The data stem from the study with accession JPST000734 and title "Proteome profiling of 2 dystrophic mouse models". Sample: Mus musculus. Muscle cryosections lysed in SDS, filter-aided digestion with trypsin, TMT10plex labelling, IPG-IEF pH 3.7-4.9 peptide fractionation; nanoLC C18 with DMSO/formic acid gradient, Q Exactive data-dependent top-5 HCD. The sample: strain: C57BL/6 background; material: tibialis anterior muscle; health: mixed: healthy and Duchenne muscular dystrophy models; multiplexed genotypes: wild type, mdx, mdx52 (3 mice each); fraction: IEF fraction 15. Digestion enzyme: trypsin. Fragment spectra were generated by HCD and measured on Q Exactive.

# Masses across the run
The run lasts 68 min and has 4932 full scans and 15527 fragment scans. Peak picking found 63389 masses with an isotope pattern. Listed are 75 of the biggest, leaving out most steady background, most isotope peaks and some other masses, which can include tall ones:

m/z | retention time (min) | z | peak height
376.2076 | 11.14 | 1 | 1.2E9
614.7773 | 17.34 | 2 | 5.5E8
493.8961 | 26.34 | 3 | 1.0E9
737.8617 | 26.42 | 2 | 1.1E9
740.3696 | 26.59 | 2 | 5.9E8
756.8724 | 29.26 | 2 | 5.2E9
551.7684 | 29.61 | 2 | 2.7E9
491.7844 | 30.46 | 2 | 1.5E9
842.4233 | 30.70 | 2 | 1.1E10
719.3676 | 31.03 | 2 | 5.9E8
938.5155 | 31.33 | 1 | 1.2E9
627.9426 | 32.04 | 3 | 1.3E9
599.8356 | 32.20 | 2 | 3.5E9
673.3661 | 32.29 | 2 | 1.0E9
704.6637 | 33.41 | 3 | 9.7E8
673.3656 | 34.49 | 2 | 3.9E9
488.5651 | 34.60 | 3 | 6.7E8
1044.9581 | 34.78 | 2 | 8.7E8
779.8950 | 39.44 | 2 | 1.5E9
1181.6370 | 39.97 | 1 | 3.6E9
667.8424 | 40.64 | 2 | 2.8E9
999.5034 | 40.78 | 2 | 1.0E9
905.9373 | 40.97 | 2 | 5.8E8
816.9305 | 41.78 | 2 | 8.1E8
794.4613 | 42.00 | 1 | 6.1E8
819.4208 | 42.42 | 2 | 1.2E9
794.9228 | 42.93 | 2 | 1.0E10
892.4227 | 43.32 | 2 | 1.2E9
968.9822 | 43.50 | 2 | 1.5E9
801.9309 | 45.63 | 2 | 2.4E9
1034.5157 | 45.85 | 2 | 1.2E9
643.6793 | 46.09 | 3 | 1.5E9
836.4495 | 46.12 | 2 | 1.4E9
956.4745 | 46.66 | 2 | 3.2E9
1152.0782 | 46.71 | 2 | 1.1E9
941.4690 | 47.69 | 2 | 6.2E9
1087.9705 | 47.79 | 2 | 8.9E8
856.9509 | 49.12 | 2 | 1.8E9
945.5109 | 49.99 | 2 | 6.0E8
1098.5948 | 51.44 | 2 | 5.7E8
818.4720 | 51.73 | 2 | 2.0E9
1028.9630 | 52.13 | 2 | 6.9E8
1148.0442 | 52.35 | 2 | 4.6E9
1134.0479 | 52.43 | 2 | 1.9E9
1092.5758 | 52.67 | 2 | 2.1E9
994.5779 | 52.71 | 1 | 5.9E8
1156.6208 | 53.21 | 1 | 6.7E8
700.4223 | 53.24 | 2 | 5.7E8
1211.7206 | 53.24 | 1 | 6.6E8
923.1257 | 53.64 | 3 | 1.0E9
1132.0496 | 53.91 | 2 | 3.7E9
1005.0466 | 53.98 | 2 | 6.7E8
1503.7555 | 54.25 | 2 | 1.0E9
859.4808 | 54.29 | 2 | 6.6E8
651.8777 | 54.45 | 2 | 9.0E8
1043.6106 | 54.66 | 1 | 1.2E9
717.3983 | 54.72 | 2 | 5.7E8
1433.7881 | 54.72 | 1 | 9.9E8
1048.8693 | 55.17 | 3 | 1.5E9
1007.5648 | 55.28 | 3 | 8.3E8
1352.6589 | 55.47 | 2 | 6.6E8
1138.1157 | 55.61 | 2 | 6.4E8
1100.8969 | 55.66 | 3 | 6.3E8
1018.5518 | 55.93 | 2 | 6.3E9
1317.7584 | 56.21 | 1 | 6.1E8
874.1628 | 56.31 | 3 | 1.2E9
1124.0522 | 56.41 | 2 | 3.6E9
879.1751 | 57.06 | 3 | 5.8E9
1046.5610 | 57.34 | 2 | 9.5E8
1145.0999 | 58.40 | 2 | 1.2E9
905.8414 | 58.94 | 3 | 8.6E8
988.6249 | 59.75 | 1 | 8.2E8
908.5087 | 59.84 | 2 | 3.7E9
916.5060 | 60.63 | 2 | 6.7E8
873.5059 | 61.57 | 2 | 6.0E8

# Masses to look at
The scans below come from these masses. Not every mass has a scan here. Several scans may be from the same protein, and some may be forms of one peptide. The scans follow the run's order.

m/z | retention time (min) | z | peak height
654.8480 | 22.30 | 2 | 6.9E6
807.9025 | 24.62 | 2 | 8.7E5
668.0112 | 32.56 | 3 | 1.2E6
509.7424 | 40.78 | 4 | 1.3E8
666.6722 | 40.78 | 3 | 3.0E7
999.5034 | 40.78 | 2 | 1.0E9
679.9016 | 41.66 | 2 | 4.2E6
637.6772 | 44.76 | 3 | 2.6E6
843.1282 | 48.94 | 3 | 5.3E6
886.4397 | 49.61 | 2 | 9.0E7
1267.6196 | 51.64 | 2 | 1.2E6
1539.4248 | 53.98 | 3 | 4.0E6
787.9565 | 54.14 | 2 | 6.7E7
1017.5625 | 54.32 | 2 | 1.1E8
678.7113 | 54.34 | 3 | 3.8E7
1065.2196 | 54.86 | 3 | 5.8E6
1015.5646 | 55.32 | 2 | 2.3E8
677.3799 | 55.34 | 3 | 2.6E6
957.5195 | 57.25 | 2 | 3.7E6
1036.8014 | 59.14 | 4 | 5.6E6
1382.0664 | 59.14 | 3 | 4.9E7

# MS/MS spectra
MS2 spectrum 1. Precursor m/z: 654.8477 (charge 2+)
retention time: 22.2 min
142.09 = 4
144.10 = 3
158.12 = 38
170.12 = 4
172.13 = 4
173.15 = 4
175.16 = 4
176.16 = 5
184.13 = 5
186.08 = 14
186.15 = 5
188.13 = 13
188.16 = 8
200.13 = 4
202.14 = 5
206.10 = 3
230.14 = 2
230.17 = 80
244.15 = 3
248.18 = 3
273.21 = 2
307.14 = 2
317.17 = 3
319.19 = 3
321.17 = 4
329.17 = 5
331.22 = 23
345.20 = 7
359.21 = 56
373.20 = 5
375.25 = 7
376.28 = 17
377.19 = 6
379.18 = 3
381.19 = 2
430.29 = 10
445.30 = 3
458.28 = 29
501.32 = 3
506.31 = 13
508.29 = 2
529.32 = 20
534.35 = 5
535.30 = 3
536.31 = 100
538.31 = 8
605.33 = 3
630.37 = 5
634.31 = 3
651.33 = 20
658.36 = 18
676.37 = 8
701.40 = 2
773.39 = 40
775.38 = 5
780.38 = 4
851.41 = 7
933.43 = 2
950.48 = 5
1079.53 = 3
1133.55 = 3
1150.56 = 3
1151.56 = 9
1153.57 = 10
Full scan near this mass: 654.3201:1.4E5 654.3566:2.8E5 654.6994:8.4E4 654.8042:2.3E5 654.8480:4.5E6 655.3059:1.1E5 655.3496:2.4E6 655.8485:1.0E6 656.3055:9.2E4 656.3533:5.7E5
Peak assignments: cleaved tag 230.17, a1 331.22, b1 359.21, y1 376.28, a2 430.29, b2 458.28, a3 501.32, b3 529.32, y2 536.31, a4 630.37, y3-NH3 634.31, y3 651.33, b4 658.36, b5 773.39, y4 780.38, y5 851.41, b6 933.43, y6 950.48
Possible identities:
1) (+229.16)-EVAEN(+0.98)C(+57.02)K(+229.16) - 99%
From: Isocitrate dehydrogenase [NAD] subunit alpha, mitochondrial (Idh3a, Q9D6R2)

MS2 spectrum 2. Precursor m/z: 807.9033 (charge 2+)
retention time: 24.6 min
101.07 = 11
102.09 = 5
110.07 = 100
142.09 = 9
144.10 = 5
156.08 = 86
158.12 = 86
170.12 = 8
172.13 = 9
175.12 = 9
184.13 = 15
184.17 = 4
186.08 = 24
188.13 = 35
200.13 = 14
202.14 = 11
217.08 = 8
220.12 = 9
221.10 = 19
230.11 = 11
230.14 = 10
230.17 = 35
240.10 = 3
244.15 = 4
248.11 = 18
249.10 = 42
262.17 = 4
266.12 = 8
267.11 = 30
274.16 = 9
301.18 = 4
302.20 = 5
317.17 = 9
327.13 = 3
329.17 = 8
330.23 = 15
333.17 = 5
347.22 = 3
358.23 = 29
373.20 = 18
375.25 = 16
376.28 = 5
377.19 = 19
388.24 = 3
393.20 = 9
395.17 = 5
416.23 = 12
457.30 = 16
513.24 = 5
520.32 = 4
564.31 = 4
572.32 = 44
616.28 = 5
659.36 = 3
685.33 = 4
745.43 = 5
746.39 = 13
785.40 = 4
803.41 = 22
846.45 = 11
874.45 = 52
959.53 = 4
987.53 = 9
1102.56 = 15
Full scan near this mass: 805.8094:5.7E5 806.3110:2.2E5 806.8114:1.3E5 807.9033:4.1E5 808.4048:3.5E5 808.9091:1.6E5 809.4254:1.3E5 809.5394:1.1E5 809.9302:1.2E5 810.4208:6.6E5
Peak assignments: imm Q 101.07, imm H 110.07, y1 156.08, int(DT) 217.08, int(TQ) 230.11, cleaved tag 230.17, y2-H2O 266.12, y2-NH3 267.11, a1 330.23, b1 358.23, y3-NH3 395.17, b2 457.30, y4 513.24, b3 572.32, b4 659.36, b5 746.39, b6-H2O 785.40, b6 803.41, a7 846.45, b7 874.45, a8 959.53, b8 987.53, b9 1102.56
Possible identities:
1) (+229.16)-QVDSSGAIDTQQH - 99%
From: Ankyrin-1 (Ank1, Q02357)

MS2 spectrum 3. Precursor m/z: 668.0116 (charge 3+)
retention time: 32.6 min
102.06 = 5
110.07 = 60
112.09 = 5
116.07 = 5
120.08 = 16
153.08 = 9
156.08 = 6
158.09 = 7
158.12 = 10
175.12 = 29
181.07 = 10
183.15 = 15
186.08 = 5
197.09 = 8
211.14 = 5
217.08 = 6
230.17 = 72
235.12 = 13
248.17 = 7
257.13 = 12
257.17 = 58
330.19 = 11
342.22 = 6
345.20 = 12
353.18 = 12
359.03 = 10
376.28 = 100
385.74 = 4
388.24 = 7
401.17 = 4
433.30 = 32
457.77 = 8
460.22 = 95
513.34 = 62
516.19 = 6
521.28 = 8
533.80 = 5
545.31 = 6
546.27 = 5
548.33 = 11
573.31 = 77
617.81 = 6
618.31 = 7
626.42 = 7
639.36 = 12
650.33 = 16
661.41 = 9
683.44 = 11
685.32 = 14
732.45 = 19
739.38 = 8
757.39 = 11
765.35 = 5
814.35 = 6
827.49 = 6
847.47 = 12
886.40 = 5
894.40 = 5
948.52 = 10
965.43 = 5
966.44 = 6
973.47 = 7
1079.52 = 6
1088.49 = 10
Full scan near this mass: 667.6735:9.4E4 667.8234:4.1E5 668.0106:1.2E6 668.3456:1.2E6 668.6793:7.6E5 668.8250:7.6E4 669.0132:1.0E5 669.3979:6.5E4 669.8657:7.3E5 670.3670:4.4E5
Peak assignments: imm H 110.07, int(LP-CO) 183.15, int(LP) 211.14, int(TD) 217.08, cleaved tag 230.17, y2^2 257.17, y4^2 342.22, b1 345.20, y1 376.28, y5^2 385.74, int(PSTD) 401.17, y7^2 457.77, b2 460.22, y2 513.34, int(PSTDD) 516.19, a3 545.31, b3 573.31, y3 626.42, y4 683.44, b5-H2O 739.38, b5 757.39, y6 827.49, b7 973.47, b8 1088.49
Possible identities:
1) (+229.16)-DDLPSTDDSGSGLHK(+229.16) - 99%
From: Zinc finger SWIM domain-containing protein 8 (Zswim8, Q3UHH1)

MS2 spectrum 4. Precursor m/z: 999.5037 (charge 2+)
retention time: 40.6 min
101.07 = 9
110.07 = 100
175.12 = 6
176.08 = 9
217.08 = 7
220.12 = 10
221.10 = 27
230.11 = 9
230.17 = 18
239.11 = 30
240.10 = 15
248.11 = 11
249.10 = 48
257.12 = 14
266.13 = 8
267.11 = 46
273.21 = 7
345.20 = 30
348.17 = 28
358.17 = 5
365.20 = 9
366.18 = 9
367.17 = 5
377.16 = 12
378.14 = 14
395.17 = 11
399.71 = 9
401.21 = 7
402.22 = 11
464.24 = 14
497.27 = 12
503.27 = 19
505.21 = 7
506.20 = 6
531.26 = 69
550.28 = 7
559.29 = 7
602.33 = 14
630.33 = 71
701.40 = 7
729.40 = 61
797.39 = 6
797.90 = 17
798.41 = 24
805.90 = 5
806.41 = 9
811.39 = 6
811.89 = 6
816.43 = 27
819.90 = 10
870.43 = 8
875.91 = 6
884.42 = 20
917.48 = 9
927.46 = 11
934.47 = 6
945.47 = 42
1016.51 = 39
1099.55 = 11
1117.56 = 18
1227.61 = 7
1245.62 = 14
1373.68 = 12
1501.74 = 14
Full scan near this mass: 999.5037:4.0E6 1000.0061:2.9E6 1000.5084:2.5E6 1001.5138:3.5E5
Peak assignments: imm Q 101.07, imm H 110.07, int(SE) 217.08, int(TQ) 230.11, cleaved tag 230.17, int(HE-CO) 239.11, int(HE-H2O) 249.10, int(QQ) 257.12, int(QH) 266.13, int(HE) 267.11, b1 345.20, int(HEV-H2O) 348.17, int(TQQ) 358.17, int(HEV) 366.18, int(QHE-H2O) 377.16, int(QHE) 395.17, b2 402.22, y4 497.27, a3 503.27, b3 531.26, a4 602.33, b4 630.33, a5 701.40, b5 729.40, b13-NH3^2 811.39, b13-NH3^2 M+1 811.89, b6 816.43, b13^2 819.90, b14-NH3^2 875.91, b14^2 884.42, a7 917.48, b7-H2O 927.46, b7 945.47, b8 1016.51, b9-H2O 1099.55, b9 1117.56, b10-H2O 1227.61, b10 1245.62, b11 1373.68, b12 1501.74
Possible identities:
1) (+229.16)-DGEVVSEATQQQHEVL - 99%
From: Desmin (Des, P31001)

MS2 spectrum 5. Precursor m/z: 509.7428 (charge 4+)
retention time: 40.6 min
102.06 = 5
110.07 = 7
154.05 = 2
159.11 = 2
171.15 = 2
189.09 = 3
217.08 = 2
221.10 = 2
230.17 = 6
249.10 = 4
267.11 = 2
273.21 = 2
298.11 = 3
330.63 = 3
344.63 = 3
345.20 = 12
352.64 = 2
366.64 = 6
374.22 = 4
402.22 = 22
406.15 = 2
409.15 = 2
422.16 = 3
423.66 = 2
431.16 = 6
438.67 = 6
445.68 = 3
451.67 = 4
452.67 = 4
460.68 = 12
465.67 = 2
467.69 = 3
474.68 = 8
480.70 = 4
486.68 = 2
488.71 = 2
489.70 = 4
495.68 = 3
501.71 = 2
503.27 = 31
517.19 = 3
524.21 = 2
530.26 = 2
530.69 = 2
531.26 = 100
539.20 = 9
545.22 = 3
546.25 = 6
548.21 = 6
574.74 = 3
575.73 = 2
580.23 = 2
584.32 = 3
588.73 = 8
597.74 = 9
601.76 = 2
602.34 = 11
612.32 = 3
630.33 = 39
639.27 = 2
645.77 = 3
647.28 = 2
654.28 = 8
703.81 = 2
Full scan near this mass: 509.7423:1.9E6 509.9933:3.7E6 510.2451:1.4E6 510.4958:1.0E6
Peak assignments: imm E 102.06, imm H 110.07, int(SE-CO) 189.09, int(SE) 217.08, cleaved tag 230.17, b1 345.20, a2 374.22, b2 402.22, a3 503.27, b3 531.26, y9^2 546.25, y10-H2O^2 601.76, a4 602.34, b4-H2O 612.32, b4 630.33, y11-NH3^2 645.77, y11^2 654.28, y12^2 703.81
Possible identities:
1) (+229.16)-DGEVVSEATQQQHEVL + a calcium ion in place of two protons (+37.947 Da) (site open) - 40%
From: Desmin (Des, P31001), if the peptide is right

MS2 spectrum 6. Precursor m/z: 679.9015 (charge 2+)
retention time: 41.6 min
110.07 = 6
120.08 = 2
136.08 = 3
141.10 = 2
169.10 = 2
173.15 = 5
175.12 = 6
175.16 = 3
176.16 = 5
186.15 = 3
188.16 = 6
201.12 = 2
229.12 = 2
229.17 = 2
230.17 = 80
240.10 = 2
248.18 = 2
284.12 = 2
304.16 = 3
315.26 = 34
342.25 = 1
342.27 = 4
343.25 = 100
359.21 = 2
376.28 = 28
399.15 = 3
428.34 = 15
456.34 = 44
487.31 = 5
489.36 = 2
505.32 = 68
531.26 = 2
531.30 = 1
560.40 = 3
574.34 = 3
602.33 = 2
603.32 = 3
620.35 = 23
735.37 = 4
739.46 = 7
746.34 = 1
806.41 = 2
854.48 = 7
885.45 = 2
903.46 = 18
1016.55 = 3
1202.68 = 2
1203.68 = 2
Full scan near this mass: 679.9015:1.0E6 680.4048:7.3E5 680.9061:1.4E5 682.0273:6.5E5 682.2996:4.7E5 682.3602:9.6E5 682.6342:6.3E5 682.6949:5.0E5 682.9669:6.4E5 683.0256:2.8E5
Peak assignments: int(PA-CO) 141.10, int(PA) 169.10, cleaved tag 230.17, int(PAD) 284.12, a1 315.26, b1 343.25, y1 376.28, int(PADN(+0.98)) 399.15, a2 428.34, b2 456.34, y2-H2O 487.31, y2 505.32, y3-H2O 602.33, y3-NH3 603.32, y3 620.35, y4 735.37, b5 739.46, y5 806.41, b6 854.48, y6-H2O 885.45, y6 903.46, y7 1016.55
Possible identities:
1) (+229.16)-LIPADN(+0.98)EK(+229.16) - 99%
From: Dihydrolipoyllysine-residue acetyltransferase component of pyruvate dehydrogenase complex, mitochondrial (Dlat, Q8BMF4)

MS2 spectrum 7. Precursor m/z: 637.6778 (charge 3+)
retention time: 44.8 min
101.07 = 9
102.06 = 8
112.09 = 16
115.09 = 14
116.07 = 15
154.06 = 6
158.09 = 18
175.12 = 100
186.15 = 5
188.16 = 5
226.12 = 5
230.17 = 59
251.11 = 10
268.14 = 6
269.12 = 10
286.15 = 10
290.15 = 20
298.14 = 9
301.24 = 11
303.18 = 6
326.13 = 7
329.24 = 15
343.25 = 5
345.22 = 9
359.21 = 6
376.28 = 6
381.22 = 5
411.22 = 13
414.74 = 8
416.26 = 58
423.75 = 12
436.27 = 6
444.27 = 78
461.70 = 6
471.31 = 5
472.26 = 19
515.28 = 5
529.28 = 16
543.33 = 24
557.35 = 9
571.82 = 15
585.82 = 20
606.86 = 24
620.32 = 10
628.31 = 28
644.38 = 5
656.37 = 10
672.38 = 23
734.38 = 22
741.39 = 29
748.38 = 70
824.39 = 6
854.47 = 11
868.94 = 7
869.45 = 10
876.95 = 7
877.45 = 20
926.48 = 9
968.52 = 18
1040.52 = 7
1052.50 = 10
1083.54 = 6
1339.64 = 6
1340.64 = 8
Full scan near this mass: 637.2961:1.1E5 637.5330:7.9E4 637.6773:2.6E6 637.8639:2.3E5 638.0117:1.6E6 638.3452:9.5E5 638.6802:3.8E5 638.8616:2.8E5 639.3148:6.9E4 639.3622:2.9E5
Peak assignments: imm Q 101.07, imm E 102.06, imm R-NH3 112.09, y1-NH3 158.09, y1 175.12, cleaved tag 230.17, y2-NH3 286.15, a1 301.24, y2 303.18, int(ID(-18.01)D) 326.13, b1 329.24, b5^2 414.74, y3 416.26, b2 444.27, b6^2 472.26, b7^2 529.28, b3 543.33, b8^2 585.82, y10^2 620.32, y5 628.31, a4 644.38, b4 672.38, y12^2 734.38, y6 741.39, b11^2 748.38, y7 854.47, b6-NH3 926.48, y8 968.52, b7-NH3 1040.52, y9 1083.54
Possible identities:
1) (+229.16)-VDVERDNLID(-18.01)DLQR - 45%
2) (+229.16)-VDVERDNLIDD(-18.01)LQR - 45%
From: Desmin (Des, P31001)

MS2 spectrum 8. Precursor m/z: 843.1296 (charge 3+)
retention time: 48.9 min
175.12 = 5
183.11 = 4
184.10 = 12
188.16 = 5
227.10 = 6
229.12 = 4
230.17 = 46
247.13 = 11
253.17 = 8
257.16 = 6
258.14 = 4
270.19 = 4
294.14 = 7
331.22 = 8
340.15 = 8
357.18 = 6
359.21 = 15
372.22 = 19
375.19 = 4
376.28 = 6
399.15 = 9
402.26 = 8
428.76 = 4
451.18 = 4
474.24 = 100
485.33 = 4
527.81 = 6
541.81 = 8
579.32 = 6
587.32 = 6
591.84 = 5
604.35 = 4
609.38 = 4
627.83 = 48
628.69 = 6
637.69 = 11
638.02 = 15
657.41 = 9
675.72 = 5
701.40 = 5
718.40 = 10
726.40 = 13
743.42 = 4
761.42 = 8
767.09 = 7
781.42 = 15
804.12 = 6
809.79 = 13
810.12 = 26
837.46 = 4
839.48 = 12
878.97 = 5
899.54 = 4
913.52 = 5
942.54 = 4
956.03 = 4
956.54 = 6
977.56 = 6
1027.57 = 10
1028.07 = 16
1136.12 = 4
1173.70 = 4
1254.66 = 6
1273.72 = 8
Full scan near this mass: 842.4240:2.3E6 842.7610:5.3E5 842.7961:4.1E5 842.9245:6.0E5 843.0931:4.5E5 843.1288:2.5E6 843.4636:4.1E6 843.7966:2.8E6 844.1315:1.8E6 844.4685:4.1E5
Peak assignments: int(PE) 227.10, int(DL) 229.12, cleaved tag 230.17, int(LR) 270.19, a1 331.22, b1 359.21, b4^2 372.22, y1 376.28, int(PEGD) 399.15, b5^2 428.76, b2 474.24, b7^2 541.81, b3 587.32, b9^2 627.83, b4-NH3 726.40, b4 743.42, precursor-NH3^3 837.46, b5-NH3 839.48, y15^2 1027.57, y15^2 M+1 1028.07, b9 1254.66, y8 1273.72
Possible identities:
1) (+229.16)-EDLRLPEGDLGK(+100.02)EIEQK(+229.16) - 25%
From: Eukaryotic translation initiation factor 5A-1 (Eif5a, P63242), if the peptide is right

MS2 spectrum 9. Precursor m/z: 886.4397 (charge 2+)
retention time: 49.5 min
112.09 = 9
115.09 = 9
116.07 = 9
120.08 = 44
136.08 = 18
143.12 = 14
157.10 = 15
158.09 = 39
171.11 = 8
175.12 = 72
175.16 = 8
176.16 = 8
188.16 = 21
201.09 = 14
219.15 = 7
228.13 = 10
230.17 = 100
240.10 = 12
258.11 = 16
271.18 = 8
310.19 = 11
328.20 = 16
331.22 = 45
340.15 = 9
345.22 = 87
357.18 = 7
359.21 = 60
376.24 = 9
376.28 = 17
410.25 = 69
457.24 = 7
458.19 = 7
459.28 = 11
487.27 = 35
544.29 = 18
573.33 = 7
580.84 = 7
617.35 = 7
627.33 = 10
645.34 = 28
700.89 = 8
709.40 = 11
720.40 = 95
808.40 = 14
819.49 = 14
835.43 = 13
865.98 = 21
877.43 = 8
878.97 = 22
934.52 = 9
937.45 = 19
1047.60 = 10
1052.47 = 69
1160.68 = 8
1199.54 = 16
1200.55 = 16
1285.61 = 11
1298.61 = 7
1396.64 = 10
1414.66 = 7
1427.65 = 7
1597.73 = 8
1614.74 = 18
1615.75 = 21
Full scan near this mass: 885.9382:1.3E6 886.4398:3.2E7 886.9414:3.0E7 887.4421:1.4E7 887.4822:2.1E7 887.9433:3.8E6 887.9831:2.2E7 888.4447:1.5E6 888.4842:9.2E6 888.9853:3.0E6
Peak assignments: imm R-NH3 112.09, imm F 120.08, imm Y 136.08, int(GL-CO) 143.12, y1-NH3 158.09, int(GL) 171.11, y1 175.12, cleaved tag 230.17, y2-NH3 271.18, y3-NH3 328.20, a1 331.22, y3 345.22, b1 359.21, y4-NH3 457.24, a2 459.28, b2 487.27, b3 544.29, y5 573.33, a4 617.35, b4-H2O 627.33, b4 645.34, y6 720.40, b5 808.40, y7 835.43, precursor-H2O^2 877.43, b6 937.45, b7 1052.47, b8 1199.54, b8 M+1 1200.55, y11 1285.61, b9 1298.61, y12-NH3 1396.64, b10 1427.65
Possible identities:
1) (+229.16)-EQGTYEDFVEGLR - 99%
From: Myosin light chain 4 (Myl4, P09541)

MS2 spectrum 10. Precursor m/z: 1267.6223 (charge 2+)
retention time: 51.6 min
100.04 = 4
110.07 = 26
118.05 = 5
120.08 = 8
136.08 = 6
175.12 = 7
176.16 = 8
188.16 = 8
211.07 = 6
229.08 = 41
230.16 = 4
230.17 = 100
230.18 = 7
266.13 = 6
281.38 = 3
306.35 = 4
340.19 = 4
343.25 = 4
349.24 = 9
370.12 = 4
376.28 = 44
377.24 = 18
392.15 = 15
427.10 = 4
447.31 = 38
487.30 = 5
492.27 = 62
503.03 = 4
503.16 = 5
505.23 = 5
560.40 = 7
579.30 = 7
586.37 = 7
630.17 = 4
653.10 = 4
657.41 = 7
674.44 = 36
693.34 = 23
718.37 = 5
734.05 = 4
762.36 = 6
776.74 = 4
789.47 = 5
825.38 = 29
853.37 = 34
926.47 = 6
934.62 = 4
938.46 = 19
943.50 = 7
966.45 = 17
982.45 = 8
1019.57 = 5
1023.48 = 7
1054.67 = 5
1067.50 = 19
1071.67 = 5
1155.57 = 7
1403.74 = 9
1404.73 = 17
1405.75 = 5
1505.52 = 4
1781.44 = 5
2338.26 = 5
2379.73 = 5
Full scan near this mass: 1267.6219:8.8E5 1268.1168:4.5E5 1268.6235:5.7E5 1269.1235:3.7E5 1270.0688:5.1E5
Peak assignments: imm F 120.08, cleaved tag 230.17, a1 349.24, y1 376.28, b1 377.24, y2 447.31, b2 492.27, y3 560.40, b3 579.30, y4-NH3 657.41, y4 674.44, b4 693.34, y5 789.47, a5 825.38, b5 853.37, a6 938.46, b6 966.45, y7-CH4SO 1019.57, b7 1067.50, y11-CH4SO 1403.74
Possible identities:
1) (+229.16)-FDSNC(+57.02)ITPGTEFM(+15.99)DNLAK(+229.16) - 98%
From: 5'-3' exoribonuclease 2 (Xrn2, Q9DBR1)

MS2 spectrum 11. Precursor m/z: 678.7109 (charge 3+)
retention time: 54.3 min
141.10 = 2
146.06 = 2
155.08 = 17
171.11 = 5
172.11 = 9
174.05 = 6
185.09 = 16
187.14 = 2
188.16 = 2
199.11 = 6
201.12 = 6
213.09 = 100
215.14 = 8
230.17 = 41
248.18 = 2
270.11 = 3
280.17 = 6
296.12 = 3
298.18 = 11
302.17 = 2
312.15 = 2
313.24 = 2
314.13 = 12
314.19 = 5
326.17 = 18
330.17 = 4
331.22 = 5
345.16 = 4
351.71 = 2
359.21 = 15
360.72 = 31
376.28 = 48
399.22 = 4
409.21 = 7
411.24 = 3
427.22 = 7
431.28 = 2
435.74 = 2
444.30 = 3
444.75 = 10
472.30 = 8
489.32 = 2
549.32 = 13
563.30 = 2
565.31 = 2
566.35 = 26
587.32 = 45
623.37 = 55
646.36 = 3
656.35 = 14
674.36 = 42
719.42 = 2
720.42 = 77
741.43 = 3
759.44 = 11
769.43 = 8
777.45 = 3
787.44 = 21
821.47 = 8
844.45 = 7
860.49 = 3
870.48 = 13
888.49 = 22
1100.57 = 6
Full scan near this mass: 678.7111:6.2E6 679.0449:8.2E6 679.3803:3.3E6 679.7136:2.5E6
Peak assignments: int(PG) 155.08, int(TP-CO) 171.11, int(PD-CO) 185.09, int(IT-CO) 187.14, int(TP) 199.11, int(SI) 201.12, int(PD) 213.09, int(IT) 215.14, cleaved tag 230.17, int(TPD-H2O) 296.12, int(SIT) 302.17, int(DIT-H2O) 312.15, int(TPD) 314.13, int(PDI) 326.17, int(DIT) 330.17, a1 331.22, int(PGW(+3.99)) 345.16, b1 359.21, y4^2 360.72, y1 376.28, int(SITP) 399.22, y5^2 411.24, int(ITPD) 427.22, a2 444.30, b2 472.30, y2-NH3 549.32, y8-NH3^2 565.31, y2 566.35, b3 587.32, y3 623.37, a4 646.36, b4-H2O 656.35, b4 674.36, y4 720.42, a5 759.44, b5-H2O 769.43, b5 787.44, y5 821.47, a6 860.49, b6-H2O 870.48, b6 888.49, b8 1100.57
Possible identities:
1) (+229.16)-ELDSITPDITPGW(+3.99)K(+229.16) - 90%
From: MICOS complex subunit Mic60 (Immt, Q8CAQ8)

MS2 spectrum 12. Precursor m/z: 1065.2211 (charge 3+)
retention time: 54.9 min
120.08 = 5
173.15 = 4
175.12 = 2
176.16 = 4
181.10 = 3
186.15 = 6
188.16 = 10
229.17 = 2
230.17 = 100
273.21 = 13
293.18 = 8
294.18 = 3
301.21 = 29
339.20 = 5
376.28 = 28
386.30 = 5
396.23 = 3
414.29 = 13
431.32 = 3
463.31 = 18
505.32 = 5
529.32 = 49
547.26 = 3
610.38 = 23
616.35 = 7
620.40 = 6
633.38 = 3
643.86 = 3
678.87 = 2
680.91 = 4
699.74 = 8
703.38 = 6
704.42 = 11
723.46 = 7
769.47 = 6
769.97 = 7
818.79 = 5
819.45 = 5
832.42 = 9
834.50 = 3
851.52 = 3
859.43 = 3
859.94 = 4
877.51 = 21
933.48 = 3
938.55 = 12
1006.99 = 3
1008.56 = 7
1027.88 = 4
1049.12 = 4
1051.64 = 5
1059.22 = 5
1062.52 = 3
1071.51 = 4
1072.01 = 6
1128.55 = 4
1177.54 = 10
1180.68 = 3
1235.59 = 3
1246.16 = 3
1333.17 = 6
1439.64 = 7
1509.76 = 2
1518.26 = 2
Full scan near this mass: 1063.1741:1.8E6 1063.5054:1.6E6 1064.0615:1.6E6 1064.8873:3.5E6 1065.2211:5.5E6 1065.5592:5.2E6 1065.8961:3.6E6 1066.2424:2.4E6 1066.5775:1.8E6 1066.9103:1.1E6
Peak assignments: imm F 120.08, cleaved tag 230.17, a1 273.21, b1 301.21, y1 376.28, a2 386.30, b2 414.29, y2 463.31, b3 529.32, y3 610.38, b4 616.35, b5 703.38, y4 723.46, y9^2 769.47, y9^2 M+1 769.97, b6 832.42, y5-NH3 834.50, y5 851.52, y11^2 877.51, b7 933.48, y6 938.55, b14^2 1006.99, y13^2 1008.56, y7 1051.64, precursor-NH3^3 1059.22, b8 1062.52, b15^2 1071.51, b15^2 M+1 1072.01, b9 1177.54, y8 1180.68, b18^2 1235.59, b11 1439.64
Possible identities:
1) (+229.16)-AIDSSETEDFDSEK(+229.16)EISQIFSK(+229.16) via the M+1 peak - 99%
From: Palladin (Palld, Q9ET54)

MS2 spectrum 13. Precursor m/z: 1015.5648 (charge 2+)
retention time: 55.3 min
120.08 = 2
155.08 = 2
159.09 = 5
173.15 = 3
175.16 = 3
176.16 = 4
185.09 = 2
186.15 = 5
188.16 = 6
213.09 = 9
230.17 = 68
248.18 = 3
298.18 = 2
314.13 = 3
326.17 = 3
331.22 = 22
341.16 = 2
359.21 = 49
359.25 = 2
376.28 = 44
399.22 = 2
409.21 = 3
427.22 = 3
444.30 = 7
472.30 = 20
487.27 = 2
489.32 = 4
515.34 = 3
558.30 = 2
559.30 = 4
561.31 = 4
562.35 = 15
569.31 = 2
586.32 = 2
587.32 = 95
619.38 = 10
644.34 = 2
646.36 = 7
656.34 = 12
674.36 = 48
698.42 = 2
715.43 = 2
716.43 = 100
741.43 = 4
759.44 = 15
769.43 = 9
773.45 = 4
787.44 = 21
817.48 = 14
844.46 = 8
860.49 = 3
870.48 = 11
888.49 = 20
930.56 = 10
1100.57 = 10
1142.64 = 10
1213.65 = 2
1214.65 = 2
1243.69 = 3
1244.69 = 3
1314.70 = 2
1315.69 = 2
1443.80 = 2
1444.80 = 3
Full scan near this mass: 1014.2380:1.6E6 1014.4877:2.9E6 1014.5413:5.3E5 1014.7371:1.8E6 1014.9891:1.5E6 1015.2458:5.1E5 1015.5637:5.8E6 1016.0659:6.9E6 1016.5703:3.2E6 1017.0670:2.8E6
Compared with scan 11, this peptide measures about 4.00 Da lighter. Recurring here: that scan's b1, b2, b3, b4, b5, b6, b8 and y1. Shifted by that mass: scan 11's y2 to 562.35, y3 to 619.38, y4 to 716.43, y5 to 817.48.
Peak assignments: int(PG) 155.08, imm W 159.09, int(PD-CO) 185.09, int(PD) 213.09, cleaved tag 230.17, int(TPD) 314.13, int(PDI) 326.17, a1 331.22, int(PGW) 341.16, b1 359.21, y1-NH3 359.25, y1 376.28, int(SITP) 399.22, int(ITPD) 427.22, a2 444.30, b2 472.30, y2 562.35, b3-H2O 569.31, b3 587.32, y3 619.38, a4 646.36, b4-H2O 656.34, b4 674.36, y4-H2O 698.42, y4 716.43, a5 759.44, b5-H2O 769.43, b5 787.44, y5 817.48, a6 860.49, b6-H2O 870.48, b6 888.49, y6 930.56, b8 1100.57, y8 1142.64, b9 1213.65, b9 M+1 1214.65, y9 1243.69, y9 M+1 1244.69, b10 1314.70, b10 M+1 1315.69, y11 1443.80, y11 M+1 1444.80
Possible identities:
1) (+229.16)-ELDSITPDITPGWK(+229.16) - 99%
From: MICOS complex subunit Mic60 (Immt, Q8CAQ8)

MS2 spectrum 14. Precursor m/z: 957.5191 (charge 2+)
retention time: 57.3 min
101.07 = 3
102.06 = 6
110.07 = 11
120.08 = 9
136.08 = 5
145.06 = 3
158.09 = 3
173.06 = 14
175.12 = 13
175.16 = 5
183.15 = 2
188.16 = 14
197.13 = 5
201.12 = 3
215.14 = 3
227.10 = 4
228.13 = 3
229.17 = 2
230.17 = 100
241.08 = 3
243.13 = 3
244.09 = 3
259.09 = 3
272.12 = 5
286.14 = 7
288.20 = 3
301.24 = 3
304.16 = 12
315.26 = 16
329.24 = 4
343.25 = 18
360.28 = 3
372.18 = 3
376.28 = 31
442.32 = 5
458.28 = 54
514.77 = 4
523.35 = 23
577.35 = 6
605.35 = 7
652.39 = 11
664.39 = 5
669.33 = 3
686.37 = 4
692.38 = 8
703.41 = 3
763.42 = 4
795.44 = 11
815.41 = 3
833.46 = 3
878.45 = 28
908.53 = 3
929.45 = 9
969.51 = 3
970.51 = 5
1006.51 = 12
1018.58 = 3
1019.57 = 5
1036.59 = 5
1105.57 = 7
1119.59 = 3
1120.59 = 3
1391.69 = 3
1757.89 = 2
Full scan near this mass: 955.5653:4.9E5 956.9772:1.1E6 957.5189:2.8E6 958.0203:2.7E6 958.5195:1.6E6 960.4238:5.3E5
Peak assignments: imm Q 101.07, imm E 102.06, imm F 120.08, cleaved tag 230.17, int(DQ) 244.09, a1 315.26, b1 343.25, y1 376.28, b2 458.28, y2 523.35, a3 577.35, b3 605.35, y3 652.39, a4 664.39, b4 692.38, b5 763.42, y4 795.44, b6 878.45, y5 908.53, b7 1006.51, y6-H2O 1018.58, y6-NH3 1019.57, y6 1036.59, b8 1119.59, b8 M+1 1120.59, b10 1391.69
Possible identities:
1) (+229.16)-IDFSADQIE(+14.02)EFK(+229.16) - 90%
From: Myosin light chain 4 (Myl4, P09541)

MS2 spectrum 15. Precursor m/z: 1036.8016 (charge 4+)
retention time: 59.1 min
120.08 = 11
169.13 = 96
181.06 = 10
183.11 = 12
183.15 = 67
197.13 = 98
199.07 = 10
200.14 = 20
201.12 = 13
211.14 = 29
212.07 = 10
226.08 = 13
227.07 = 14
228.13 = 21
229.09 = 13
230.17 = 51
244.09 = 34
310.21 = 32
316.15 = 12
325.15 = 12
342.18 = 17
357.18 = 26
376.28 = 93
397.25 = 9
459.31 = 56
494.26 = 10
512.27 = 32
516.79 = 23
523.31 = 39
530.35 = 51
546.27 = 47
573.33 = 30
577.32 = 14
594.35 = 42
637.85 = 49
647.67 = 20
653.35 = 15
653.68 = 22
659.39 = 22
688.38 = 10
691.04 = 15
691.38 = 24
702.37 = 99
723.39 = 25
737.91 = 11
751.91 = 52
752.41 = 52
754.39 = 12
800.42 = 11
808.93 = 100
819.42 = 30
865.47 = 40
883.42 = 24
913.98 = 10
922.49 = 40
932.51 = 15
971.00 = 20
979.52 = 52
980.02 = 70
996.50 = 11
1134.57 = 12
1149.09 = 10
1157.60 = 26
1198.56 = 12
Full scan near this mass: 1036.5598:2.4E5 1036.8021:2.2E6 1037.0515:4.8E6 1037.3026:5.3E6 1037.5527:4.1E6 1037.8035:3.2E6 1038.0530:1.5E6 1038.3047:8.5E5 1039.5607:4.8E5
Peak assignments: int(PV-CO) 169.13, int(LS-H2O) 183.11, int(IP-CO) 183.15, int(PV) 197.13, int(NL-CO) 200.14, int(LS) 201.12, int(IP) 211.14, int(NL) 228.13, int(NN) 229.09, cleaved tag 230.17, int(QD) 244.09, int(IPV) 310.21, int(LSD) 316.15, int(NLN) 342.18, int(IQD) 357.18, y1 376.28, int(PVLS) 397.25, y2-CH4SO 459.31, int(PVLSD) 512.27, b5^2 516.79, y2 523.31, y3-CH4SO 530.35, b3 546.27, b6^2 573.33, y3-NH3 577.32, y3 594.35, b7^2 637.85, y4-CH4SO 659.39, b8^2 702.37, y4 723.39, b9^2 751.91, b9^2 M+1 752.41, y11^2 754.39, b10-NH3^2 800.42, b10^2 808.93, y5-CH4SO 819.42, b11^2 865.47, y5 883.42, b12-NH3^2 913.98, b12^2 922.49, y6-CH4SO 932.51, b13-NH3^2 971.00, b13^2 979.52, b13^2 M+1 980.02, y6 996.50, y8-CH4SO 1134.57, b16-NH3^2 1149.09, b16^2 1157.60, y8 1198.56
Possible identities:
1) (+229.16)-SNDK(+229.16)ELEEVNLNNIQDIPIPVLSDLC(+57.02)EAM(+15.99)K(+229.16) - 99%
From: Tropomodulin-4 (Tmod4, Q9JLH8)

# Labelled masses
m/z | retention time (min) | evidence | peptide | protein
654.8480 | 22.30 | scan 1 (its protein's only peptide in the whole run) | (+229.16)-EVAEN(+0.98)C(+57.02)K(+229.16) | Idh3a (rests on one peptide)
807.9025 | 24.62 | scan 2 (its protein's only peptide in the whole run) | (+229.16)-QVDSSGAIDTQQH | Ank1 (rests on one peptide)
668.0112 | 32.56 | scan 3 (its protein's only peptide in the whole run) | (+229.16)-DDLPSTDDSGSGLHK(+229.16) | Zswim8 (rests on one peptide)
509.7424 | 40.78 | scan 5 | (+229.16)-DGEVVSEATQQQHEVL + a calcium ion in place of two protons (+37.947 Da) (site open) (only a guess) | Des, if the peptide is right
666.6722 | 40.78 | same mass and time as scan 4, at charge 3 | (+229.16)-DGEVVSEATQQQHEVL | Des
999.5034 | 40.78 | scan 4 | (+229.16)-DGEVVSEATQQQHEVL | Des
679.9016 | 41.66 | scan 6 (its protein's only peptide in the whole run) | (+229.16)-LIPADN(+0.98)EK(+229.16) | Dlat (rests on one peptide)
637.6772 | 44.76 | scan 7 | (+229.16)-VDVERDNLID(-18.01)DLQR (site uncertain) | Des
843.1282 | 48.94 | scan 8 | (+229.16)-EDLRLPEGDLGK(+100.02)EIEQK(+229.16) (only a guess) | Eif5a, if the peptide is right
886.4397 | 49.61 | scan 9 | (+229.16)-EQGTYEDFVEGLR | Myl4
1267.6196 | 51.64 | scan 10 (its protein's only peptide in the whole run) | (+229.16)-FDSNC(+57.02)ITPGTEFM(+15.99)DNLAK(+229.16) | Xrn2 (rests on one peptide)
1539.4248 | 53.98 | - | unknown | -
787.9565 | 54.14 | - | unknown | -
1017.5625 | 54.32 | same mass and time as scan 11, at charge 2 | (+229.16)-ELDSITPDITPGW(+3.99)K(+229.16) | Immt
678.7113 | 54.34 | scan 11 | (+229.16)-ELDSITPDITPGW(+3.99)K(+229.16) | Immt
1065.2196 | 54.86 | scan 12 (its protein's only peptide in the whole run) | (+229.16)-AIDSSETEDFDSEK(+229.16)EISQIFSK(+229.16) via the M+1 peak | Palld (rests on one peptide)
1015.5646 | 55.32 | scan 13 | (+229.16)-ELDSITPDITPGWK(+229.16) | Immt
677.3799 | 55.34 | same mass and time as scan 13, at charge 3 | (+229.16)-ELDSITPDITPGWK(+229.16) | Immt
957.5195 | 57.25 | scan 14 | (+229.16)-IDFSADQIE(+14.02)EFK(+229.16) | Myl4
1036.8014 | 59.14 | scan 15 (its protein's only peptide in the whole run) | (+229.16)-SNDK(+229.16)ELEEVNLNNIQDIPIPVLSDLC(+57.02)EAM(+15.99)K(+229.16) | Tmod4 (rests on one peptide)
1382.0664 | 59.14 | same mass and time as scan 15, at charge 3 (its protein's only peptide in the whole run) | (+229.16)-SNDK(+229.16)ELEEVNLNNIQDIPIPVLSDLC(+57.02)EAM(+15.99)K(+229.16) | Tmod4 (rests on one peptide)

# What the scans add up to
- Scans 4 and 7: 2 peptides of Desmin (Des, P31001). These scans cover residues 175-188 and 454-469 of its 469 residues. Scan 5 may belong here too.
- Scans 9 and 14: 2 peptides of Myosin light chain 4 (Myl4, P09541). These scans cover residues 42-53 and 124-136 of its 193 residues.